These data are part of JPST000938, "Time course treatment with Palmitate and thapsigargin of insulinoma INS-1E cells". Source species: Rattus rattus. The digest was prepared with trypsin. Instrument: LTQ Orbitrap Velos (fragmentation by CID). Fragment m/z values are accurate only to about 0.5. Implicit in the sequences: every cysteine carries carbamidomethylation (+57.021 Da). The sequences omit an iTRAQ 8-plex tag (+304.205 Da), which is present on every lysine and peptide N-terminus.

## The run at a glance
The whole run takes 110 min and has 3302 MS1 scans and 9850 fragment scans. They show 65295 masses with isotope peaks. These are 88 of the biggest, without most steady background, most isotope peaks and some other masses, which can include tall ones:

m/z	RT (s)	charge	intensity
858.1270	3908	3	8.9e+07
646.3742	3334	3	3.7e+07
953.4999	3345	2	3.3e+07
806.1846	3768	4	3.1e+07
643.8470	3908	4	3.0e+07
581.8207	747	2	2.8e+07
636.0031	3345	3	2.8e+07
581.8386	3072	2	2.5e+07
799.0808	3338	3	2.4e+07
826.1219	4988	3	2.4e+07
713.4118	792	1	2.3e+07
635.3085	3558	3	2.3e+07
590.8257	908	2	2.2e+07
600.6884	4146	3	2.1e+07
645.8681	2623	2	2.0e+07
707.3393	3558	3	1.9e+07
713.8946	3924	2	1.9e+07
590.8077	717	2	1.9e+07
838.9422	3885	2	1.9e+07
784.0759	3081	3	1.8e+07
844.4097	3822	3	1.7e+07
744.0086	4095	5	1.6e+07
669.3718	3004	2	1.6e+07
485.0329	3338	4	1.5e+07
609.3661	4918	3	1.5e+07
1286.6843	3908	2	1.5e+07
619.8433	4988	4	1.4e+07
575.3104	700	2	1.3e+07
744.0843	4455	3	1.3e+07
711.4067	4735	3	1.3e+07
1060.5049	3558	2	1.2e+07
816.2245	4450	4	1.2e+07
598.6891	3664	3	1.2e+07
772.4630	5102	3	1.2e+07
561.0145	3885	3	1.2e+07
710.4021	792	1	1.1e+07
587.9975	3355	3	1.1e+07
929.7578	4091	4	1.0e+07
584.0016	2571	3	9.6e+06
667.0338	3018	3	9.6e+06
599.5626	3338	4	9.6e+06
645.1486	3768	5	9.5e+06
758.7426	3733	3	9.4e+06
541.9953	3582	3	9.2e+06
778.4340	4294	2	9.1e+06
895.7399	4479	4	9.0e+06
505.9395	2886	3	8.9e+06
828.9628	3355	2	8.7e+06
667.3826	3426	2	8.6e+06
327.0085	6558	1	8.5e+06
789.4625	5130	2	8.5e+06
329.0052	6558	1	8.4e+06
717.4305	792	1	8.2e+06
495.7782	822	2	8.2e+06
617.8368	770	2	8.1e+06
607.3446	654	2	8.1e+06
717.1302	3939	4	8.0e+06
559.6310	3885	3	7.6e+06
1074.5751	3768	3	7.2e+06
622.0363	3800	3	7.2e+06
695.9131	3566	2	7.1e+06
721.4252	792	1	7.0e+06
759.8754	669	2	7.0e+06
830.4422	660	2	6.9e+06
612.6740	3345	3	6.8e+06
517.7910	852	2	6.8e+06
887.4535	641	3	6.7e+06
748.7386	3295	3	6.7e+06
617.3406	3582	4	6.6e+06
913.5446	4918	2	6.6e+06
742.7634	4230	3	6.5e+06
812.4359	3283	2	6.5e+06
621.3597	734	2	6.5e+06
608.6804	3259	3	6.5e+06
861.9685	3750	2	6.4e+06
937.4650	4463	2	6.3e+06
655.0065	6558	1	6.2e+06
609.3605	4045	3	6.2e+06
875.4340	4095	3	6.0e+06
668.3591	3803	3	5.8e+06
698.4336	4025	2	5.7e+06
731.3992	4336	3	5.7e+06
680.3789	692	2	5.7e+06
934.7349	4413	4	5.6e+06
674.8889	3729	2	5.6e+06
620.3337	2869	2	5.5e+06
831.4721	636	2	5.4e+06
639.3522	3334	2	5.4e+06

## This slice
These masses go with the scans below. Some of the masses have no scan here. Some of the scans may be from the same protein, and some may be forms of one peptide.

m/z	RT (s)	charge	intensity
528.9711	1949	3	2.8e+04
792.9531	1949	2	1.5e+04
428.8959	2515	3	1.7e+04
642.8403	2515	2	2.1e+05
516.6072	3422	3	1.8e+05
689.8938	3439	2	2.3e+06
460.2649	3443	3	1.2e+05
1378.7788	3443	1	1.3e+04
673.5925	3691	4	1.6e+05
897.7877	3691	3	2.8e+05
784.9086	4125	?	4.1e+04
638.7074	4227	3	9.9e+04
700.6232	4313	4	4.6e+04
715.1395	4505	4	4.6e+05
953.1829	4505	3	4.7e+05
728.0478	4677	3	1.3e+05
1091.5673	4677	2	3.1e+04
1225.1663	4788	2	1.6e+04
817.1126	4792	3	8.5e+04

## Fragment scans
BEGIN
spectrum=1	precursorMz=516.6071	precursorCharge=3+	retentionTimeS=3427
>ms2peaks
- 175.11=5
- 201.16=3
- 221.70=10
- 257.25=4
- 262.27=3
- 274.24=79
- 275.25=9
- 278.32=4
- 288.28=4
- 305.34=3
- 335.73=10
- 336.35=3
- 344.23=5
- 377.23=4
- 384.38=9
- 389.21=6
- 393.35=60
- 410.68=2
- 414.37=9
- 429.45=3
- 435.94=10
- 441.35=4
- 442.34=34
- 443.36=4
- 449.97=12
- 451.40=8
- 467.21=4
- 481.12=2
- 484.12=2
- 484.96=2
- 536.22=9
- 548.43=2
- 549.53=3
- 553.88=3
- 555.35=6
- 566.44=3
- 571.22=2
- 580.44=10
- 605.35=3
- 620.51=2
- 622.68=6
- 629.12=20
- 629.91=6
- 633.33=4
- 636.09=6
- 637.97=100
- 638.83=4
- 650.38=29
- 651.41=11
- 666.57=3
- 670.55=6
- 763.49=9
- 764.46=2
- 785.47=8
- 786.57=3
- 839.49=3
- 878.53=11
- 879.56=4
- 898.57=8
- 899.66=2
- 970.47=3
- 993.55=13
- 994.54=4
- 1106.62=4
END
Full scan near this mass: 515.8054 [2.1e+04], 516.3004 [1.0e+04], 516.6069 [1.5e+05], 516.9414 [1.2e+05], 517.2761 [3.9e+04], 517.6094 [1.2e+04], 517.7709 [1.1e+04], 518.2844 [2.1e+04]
What each peak is:
mz,ion
175.11,y1
221.70,b1++
257.25,y2-NH3
274.24,y2
278.32,b2++
335.73,b3++
384.38,b4-H2O++
389.21,y3
393.35,b4++
414.37,a1
442.34,b1
443.36,b1 isotope
449.97,b5++
536.22,y4
553.88,y9++
555.35,b2
580.44,b7++
629.12,b8-H2O++
633.33,y5-NH3
637.97,b8++
650.38,y5
651.41,y5 isotope
670.55,b3
763.49,y6
764.46,y6 isotope
785.47,b4
786.57,b4 isotope
878.53,y7
879.56,y7 isotope
898.57,b5
899.66,b5 isotope
993.55,y8
1106.62,y9
Plausible peptides:
* HLDDINFDVR | 0.99
Protein: UTP20 small subunit processome component (Utp20, F1LXT3, Rattus norvegicus)

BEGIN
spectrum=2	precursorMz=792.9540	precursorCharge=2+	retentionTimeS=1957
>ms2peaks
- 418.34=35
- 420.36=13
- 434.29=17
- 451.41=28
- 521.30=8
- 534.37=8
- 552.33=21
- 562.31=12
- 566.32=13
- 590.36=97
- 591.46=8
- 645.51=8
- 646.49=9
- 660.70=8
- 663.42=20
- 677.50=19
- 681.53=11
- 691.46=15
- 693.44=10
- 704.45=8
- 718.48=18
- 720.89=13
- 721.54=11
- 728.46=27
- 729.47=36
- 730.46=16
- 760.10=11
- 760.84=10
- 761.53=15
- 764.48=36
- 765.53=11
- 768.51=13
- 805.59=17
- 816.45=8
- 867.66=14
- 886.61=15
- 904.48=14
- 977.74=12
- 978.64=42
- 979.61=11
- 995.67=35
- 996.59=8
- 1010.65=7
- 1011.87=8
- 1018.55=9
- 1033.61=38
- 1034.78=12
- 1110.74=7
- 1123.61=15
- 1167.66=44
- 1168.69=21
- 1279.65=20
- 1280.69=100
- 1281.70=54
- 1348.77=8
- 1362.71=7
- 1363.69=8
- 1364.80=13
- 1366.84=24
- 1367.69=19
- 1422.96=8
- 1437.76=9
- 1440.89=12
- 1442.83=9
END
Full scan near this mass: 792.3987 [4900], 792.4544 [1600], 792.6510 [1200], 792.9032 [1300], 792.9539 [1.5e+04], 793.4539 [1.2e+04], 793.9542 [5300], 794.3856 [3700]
What each peak is:
mz,ion
418.34,b1
434.29,y5++ or y1-NH3
451.41,y1
534.37,y2-H2O
552.33,y2
562.31,a3
590.36,b3
591.46,b3 isotope
663.42,y3-H2O
681.53,y3
718.48,b4
805.59,b5
867.66,y5
886.61,b6-H2O
904.48,b6
978.64,y6-NH3
979.61,y6-NH3 isotope
995.67,y6
996.59,y6 isotope
1033.61,b7
1034.78,b7 isotope
1110.74,y7
1167.66,y8
1168.69,y8 isotope
Plausible peptides:
* LGDQSVETK | 0.99
Protein: m-AAA protease-interacting protein 1, mitochondrial (Maip1, Q6AY04, Rattus norvegicus)

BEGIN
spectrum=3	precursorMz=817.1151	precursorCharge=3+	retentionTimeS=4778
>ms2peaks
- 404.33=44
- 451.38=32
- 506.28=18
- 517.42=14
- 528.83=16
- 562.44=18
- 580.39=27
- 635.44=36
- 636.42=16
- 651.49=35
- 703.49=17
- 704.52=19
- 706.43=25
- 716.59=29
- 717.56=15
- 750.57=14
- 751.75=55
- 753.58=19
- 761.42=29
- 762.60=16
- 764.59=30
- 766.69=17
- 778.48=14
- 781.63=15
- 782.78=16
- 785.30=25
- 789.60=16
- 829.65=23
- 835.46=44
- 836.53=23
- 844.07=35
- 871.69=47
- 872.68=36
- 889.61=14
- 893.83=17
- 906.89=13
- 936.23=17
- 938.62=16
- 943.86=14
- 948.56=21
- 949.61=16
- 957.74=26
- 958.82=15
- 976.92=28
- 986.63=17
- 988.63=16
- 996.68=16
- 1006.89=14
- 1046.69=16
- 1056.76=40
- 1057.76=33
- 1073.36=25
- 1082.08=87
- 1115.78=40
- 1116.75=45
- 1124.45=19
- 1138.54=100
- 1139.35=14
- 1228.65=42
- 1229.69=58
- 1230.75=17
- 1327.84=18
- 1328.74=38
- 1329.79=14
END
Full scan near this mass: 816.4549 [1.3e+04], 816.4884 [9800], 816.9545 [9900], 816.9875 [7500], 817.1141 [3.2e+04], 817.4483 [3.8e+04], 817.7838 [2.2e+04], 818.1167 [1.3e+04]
What each peak is:
mz,ion
506.28,y4
635.44,y5
636.42,y5 isotope
706.43,y6
716.59,b4
717.56,b4 isotope
751.75,b11++
829.65,b5
835.46,y7
836.53,y7 isotope
948.56,y8
957.74,b6
958.82,b6 isotope
1056.76,b7
1057.76,b7 isotope
1138.54,b18++
Plausible peptides:
* QALVLQVSTQELEAEM(ox)ALR | 0.90
Protein: Kinetochore associated 1 (Kntc1, A0A8I6G9X6, Rattus norvegicus)

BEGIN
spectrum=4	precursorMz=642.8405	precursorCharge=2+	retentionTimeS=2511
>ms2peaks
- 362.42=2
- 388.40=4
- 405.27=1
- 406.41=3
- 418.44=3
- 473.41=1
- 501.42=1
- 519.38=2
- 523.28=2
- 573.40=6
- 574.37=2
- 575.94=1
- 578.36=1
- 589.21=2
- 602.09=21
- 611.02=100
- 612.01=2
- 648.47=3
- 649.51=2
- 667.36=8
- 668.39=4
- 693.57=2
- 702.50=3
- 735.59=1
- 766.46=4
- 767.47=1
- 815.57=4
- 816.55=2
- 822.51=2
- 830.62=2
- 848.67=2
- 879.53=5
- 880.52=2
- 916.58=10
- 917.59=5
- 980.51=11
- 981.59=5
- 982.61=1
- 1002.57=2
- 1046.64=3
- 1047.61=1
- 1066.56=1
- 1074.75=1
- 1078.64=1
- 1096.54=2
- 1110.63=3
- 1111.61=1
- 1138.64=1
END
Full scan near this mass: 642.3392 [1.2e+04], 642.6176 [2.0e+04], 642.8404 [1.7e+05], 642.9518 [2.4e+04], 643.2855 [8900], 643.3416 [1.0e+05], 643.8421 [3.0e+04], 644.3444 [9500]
What each peak is:
mz,ion
406.41,b1
519.38,b2
648.47,b3
766.46,y6
767.47,y6 isotope
830.62,b5-H2O
879.53,y7
880.52,y7 isotope
1110.63,b7
1111.61,b7 isotope
Plausible peptides:
* TIESLM(ox)DR | 0.90
Protein: Small ribosomal subunit protein bS6m (Mrps6, F1M6D0, Rattus norvegicus)

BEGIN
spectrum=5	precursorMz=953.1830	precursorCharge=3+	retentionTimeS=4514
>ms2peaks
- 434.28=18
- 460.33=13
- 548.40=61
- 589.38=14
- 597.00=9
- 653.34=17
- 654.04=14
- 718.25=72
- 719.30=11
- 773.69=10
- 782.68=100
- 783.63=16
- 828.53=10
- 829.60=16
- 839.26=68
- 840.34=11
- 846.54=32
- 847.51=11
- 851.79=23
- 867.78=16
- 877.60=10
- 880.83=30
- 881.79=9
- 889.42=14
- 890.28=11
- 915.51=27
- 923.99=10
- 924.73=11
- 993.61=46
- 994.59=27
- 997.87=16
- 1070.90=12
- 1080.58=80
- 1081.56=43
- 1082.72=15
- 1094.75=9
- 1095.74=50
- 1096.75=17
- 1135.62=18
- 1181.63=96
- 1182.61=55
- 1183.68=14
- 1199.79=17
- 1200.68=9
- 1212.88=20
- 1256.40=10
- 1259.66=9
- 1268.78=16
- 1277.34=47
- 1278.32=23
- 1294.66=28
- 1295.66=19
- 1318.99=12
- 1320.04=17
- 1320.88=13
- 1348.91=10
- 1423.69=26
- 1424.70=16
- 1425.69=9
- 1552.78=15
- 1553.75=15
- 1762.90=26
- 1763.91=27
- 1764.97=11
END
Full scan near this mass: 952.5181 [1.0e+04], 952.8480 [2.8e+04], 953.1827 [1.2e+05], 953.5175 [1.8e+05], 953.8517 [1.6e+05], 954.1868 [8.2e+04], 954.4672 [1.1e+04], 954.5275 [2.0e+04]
What each peak is:
mz,ion
434.28,b1
460.33,y4
548.40,b4++
589.38,y5
597.00,b5++
718.25,b7++ or y6
782.68,b8++
828.53,y7-H2O
839.26,b9++
846.54,y7
847.51,y7 isotope
880.83,b10-H2O++
889.42,b10++
993.61,y8
994.59,y8 isotope
1070.90,b13++
1080.58,y9
1081.56,y9 isotope
1095.74,b4
1096.75,b4 isotope
1181.63,y10
1182.61,y10 isotope
1199.79,b15++
1212.88,y18++
1256.40,b16++
1294.66,y11
1295.66,y11 isotope
1423.69,y12
1424.70,y12 isotope
1552.78,y13
1553.75,y13 isotope
1762.90,y15
1763.91,y15 isotope
Plausible peptides:
* EKTQPLEELTSFQEEIATR | 0.99
Protein: Marker of proliferation Ki-67 (Mki67, D4A0Y6, Rattus norvegicus)

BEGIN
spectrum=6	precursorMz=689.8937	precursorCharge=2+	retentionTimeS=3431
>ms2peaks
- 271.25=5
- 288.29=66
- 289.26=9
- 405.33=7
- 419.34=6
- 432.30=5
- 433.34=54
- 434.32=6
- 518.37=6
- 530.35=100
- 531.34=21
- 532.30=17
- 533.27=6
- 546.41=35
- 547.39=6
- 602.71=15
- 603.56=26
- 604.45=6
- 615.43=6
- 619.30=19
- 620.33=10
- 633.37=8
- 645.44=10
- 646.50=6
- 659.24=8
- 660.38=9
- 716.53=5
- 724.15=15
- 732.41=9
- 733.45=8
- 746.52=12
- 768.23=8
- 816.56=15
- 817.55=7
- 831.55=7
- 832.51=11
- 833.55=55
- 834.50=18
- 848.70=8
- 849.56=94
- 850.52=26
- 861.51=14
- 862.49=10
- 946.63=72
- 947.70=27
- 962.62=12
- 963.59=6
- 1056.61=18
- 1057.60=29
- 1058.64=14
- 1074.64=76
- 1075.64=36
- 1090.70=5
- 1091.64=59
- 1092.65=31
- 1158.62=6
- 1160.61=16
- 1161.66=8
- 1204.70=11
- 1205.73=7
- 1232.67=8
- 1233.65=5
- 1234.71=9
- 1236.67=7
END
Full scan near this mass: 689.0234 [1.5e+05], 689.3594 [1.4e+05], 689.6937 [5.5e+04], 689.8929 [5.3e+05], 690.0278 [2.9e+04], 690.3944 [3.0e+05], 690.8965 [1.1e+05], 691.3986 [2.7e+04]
What each peak is:
mz,ion
271.25,y2-NH3
288.29,y2
405.33,a1
433.34,b1
434.32,b1 isotope
518.37,a2
530.35,y4
531.34,y4 isotope
546.41,b2
547.39,b2 isotope
615.43,b3-H2O
633.37,b3
645.44,y5
716.53,b4-H2O
746.52,y6
816.56,y7-NH3
817.55,y7-NH3 isotope
831.55,b5-H2O
832.51,b5-NH3
833.55,y7
834.50,y7 isotope
849.56,b5
850.52,b5 isotope
946.63,y8
947.70,y8 isotope
962.62,b6
963.59,b6 isotope
1074.64,b7-NH3
1075.64,b7-NH3 isotope
1091.64,b7
1092.65,b7 isotope
1204.70,b8
1205.73,b8 isotope
Plausible peptides:
* QLSTDLELR | 0.99
Protein: Early endosome antigen 1 (Eea1, A0A8I6AIN6, Rattus norvegicus)

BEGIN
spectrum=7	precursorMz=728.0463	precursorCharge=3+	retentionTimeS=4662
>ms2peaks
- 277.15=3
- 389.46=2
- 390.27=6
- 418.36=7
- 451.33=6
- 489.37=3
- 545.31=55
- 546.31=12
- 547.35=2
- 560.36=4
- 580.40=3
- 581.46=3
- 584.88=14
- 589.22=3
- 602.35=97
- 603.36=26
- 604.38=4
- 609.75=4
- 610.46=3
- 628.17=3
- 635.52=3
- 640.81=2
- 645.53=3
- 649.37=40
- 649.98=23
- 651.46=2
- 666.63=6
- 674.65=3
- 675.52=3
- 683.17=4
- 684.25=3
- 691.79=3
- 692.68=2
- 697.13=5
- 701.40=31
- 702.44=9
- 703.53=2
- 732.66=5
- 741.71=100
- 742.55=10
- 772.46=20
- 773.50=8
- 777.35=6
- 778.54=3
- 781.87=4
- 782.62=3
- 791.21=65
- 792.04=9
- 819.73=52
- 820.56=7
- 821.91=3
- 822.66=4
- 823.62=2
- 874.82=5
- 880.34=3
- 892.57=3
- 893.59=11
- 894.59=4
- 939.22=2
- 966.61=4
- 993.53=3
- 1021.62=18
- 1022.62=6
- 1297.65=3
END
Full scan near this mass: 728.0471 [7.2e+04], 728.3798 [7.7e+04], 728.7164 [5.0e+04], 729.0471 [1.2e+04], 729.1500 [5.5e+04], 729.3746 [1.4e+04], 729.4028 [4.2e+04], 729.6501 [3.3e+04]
What each peak is:
mz,ion
390.27,a1
418.36,b1
489.37,b2
545.31,y4
546.31,y4 isotope
560.36,b3
581.46,y10++
584.88,b8++
602.35,y5
603.36,y5 isotope
645.53,y11++
649.37,b9++
675.52,b4
701.40,y6
702.44,y6 isotope
741.71,b11++
772.46,y7
773.50,y7 isotope
791.21,b12++
819.73,b13++
893.59,b6
894.59,b6 isotope
1021.62,b7
1022.62,b7 isotope
1297.65,b9
Plausible peptides:
* LAADFAQM(ox)ELAVGPLCR | 0.99
Protein: Conserved oligomeric Golgi complex subunit 5 (Cog5, A0A8I6G993, Rattus norvegicus)

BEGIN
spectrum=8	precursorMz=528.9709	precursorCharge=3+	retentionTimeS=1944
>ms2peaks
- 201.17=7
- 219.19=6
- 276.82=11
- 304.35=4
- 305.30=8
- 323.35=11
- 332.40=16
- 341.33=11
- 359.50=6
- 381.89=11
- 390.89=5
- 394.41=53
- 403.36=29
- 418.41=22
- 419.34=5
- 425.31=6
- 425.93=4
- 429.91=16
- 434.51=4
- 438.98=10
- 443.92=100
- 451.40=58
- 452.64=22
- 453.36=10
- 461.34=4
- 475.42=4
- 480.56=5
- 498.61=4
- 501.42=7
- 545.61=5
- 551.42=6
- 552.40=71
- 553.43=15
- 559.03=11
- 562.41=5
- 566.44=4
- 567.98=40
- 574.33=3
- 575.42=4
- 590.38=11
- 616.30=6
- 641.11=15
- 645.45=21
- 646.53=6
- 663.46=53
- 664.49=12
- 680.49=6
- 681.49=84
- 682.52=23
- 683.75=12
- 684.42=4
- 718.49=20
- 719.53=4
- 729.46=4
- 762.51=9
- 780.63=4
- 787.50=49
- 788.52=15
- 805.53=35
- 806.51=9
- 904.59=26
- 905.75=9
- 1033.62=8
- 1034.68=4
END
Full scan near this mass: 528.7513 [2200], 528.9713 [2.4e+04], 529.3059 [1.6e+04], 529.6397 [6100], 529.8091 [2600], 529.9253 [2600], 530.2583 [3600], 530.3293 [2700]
Same neutral mass as scan 2, at another charge and at about the same time. Shared peaks include scan 2's b3, b4, b5, b6, b7, y1, y2 and y3.
What each peak is:
mz,ion
276.82,y2++
341.33,y3++
381.89,y4-H2O++
390.89,y4++
394.41,b5-H2O++
403.36,b5++
418.41,b1
419.34,b1 isotope
425.31,y5-H2O++
443.92,b6-H2O++
451.40,y1
475.42,b2
498.61,y6++
552.40,y2
553.43,y2 isotope
559.03,b8-H2O++
562.41,a3
567.98,b8++
575.42,y8-H2O++
590.38,b3
663.46,y3-H2O
681.49,y3
682.52,y3 isotope
718.49,b4
719.53,b4 isotope
762.51,y4-H2O
780.63,y4
787.50,b5-H2O
788.52,b5-H2O isotope
805.53,b5
806.51,b5 isotope
904.59,b6
905.75,b6 isotope
1033.62,b7
1034.68,b7 isotope
Plausible peptides:
* LGDQSVETK | 0.99
Protein: m-AAA protease-interacting protein 1, mitochondrial (Maip1, Q6AY04, Rattus norvegicus)

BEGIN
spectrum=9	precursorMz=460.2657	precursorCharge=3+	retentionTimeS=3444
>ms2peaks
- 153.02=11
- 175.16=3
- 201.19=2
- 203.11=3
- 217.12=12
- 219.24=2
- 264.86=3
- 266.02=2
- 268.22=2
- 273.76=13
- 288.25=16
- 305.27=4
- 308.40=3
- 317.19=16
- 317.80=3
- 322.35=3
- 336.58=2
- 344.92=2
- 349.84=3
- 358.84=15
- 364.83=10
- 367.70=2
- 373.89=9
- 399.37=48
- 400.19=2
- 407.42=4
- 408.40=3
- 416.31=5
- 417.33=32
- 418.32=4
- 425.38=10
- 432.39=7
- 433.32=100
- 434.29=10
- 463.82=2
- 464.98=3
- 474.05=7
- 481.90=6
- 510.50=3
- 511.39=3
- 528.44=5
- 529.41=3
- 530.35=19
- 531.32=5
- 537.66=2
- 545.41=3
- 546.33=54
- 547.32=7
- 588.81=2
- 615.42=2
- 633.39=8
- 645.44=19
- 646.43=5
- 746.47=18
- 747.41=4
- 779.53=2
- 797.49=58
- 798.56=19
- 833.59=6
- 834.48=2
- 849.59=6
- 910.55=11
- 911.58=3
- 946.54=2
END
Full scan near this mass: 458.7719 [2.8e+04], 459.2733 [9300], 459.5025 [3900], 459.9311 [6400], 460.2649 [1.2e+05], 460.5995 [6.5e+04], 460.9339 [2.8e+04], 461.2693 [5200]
The same neutral mass as scan 6, in a different charge state and at about the same time. Recurring here: scan 6's b3, b5, y2, y4, y5, y6, y7 and y8.
What each peak is:
mz,ion
175.16,y1
273.76,b2++
288.25,y2
358.84,b4-H2O++
364.83,y6-H2O++
373.89,y6++
417.33,y3
418.32,y3 isotope
425.38,b5++
433.32,b1
434.29,b1 isotope
481.90,b6++
528.44,b2-H2O
530.35,y4
531.32,y4 isotope
546.33,b7++ or b2
615.42,b3-H2O
633.39,b3
645.44,y5
646.43,y5 isotope
746.47,y6
747.41,y6 isotope
833.59,y7
834.48,y7 isotope
849.59,b5
946.54,y8
Plausible peptides:
* QLSTDLELR | 0.99
Protein: Early endosome antigen 1 (Eea1, A0A8I6AIN6, Rattus norvegicus)

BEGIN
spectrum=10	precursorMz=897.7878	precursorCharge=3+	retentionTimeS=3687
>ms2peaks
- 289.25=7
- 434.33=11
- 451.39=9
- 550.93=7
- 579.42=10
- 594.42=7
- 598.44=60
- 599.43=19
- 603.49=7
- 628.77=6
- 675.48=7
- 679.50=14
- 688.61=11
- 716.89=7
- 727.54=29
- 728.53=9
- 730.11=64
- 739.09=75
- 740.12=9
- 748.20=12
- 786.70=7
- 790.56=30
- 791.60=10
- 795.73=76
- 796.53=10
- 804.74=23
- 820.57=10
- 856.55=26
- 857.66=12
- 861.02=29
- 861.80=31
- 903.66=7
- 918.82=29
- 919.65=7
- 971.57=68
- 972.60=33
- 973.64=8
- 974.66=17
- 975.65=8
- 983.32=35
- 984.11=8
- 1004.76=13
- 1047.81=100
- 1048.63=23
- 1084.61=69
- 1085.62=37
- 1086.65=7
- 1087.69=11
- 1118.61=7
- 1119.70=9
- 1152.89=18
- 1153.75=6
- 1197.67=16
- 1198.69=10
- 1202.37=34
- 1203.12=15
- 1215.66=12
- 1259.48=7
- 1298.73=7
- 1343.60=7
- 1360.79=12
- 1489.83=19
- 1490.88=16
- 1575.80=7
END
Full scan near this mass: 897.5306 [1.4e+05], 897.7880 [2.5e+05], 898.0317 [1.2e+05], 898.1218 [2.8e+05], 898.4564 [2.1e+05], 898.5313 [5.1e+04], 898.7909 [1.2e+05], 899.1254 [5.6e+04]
What each peak is:
mz,ion
289.25,y2
598.44,y5
603.49,b8++
688.61,b10-H2O++
727.54,y6
728.53,y6 isotope
739.09,b11-H2O++
748.20,b11++
795.73,b12-H2O++
804.74,b12++
856.55,y7
857.66,y7 isotope
861.02,b13++
918.82,b14++
971.57,y8
972.60,y8 isotope
983.32,b15++
1047.81,b16++
1084.61,y9
1085.62,y9 isotope
1118.61,b7
1152.89,b18++
1197.67,y10
1198.69,y10 isotope
1202.37,b19++
1259.48,b20++
1298.73,y11
Plausible peptides:
* QHQDFSASSTTILDEEPIVNR | 0.99
Protein: U4/U6.U5 tri-snRNP-associated protein 1 (Sart1, Q5XIW8, Rattus norvegicus)

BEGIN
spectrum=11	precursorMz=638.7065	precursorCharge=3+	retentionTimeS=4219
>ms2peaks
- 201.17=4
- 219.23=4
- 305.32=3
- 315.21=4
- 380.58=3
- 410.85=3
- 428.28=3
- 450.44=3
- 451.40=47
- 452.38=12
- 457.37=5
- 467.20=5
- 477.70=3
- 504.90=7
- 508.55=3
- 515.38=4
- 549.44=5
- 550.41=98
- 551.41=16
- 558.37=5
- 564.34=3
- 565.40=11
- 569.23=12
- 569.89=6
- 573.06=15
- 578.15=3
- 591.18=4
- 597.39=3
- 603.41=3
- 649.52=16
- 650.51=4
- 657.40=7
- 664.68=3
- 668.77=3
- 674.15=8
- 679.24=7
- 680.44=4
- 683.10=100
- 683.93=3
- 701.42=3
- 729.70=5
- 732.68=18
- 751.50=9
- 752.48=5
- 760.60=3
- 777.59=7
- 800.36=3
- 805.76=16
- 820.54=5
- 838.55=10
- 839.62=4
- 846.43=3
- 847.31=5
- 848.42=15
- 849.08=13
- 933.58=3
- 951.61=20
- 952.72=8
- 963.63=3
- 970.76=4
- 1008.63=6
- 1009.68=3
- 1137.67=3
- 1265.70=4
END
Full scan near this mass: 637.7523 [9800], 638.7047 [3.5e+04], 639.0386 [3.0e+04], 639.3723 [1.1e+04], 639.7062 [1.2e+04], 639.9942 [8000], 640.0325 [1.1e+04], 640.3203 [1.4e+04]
What each peak is:
mz,ion
451.40,y1
504.90,b7++
550.41,y2
551.41,y2 isotope
565.40,b2
569.23,b8++
649.52,y3
650.51,y3 isotope
683.10,b10++
732.68,b11++
751.50,b4
752.48,b4 isotope
777.59,y4
820.54,b5-H2O
838.55,b5
839.62,b5 isotope
933.58,b6-H2O
951.61,b6
952.72,b6 isotope
963.63,y6
1008.63,b7
1009.68,b7 isotope
1137.67,b8
1265.70,b9
Plausible peptides:
* FLDASLGEQVVK | 0.99
Protein: UTP20 small subunit processome component (Utp20, F1LXT3, Rattus norvegicus)

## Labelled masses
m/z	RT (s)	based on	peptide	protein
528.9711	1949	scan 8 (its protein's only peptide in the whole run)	LGDQSVETK	Maip1 (rests on one peptide)
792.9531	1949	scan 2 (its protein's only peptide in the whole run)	LGDQSVETK	Maip1 (rests on one peptide)
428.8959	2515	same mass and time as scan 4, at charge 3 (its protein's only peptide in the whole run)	TIESLM(ox)DR	Mrps6 (rests on one peptide)
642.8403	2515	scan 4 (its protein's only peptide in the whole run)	TIESLM(ox)DR	Mrps6 (rests on one peptide)
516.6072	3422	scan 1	HLDDINFDVR	Utp20
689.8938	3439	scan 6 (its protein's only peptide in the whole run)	QLSTDLELR	Eea1 (rests on one peptide)
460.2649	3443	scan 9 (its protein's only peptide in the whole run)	QLSTDLELR	Eea1 (rests on one peptide)
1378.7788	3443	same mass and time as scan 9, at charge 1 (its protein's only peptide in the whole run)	QLSTDLELR	Eea1 (rests on one peptide)
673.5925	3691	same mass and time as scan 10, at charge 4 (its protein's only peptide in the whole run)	QHQDFSASSTTILDEEPIVNR	Sart1 (rests on one peptide)
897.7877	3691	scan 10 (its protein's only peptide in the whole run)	QHQDFSASSTTILDEEPIVNR	Sart1 (rests on one peptide)
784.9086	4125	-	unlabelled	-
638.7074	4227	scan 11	FLDASLGEQVVK	Utp20
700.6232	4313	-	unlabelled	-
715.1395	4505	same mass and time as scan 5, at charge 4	EKTQPLEELTSFQEEIATR	Mki67
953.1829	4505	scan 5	EKTQPLEELTSFQEEIATR	Mki67
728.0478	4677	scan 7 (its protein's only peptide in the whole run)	LAADFAQM(ox)ELAVGPLCR	Cog5 (rests on one peptide)
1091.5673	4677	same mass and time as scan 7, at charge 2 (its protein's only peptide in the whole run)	LAADFAQM(ox)ELAVGPLCR	Cog5 (rests on one peptide)
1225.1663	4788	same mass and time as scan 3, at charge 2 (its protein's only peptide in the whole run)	QALVLQVSTQELEAEM(ox)ALR	Kntc1 (rests on one peptide)
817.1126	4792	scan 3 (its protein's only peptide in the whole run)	QALVLQVSTQELEAEM(ox)ALR	Kntc1 (rests on one peptide)

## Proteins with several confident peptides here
- Scans 1 and 11: 2 peptides of UTP20 small subunit processome component (Utp20, F1LXT3, Rattus norvegicus). These scans cover residues 1446-1455 and 2551-2562 of its 2795 residues.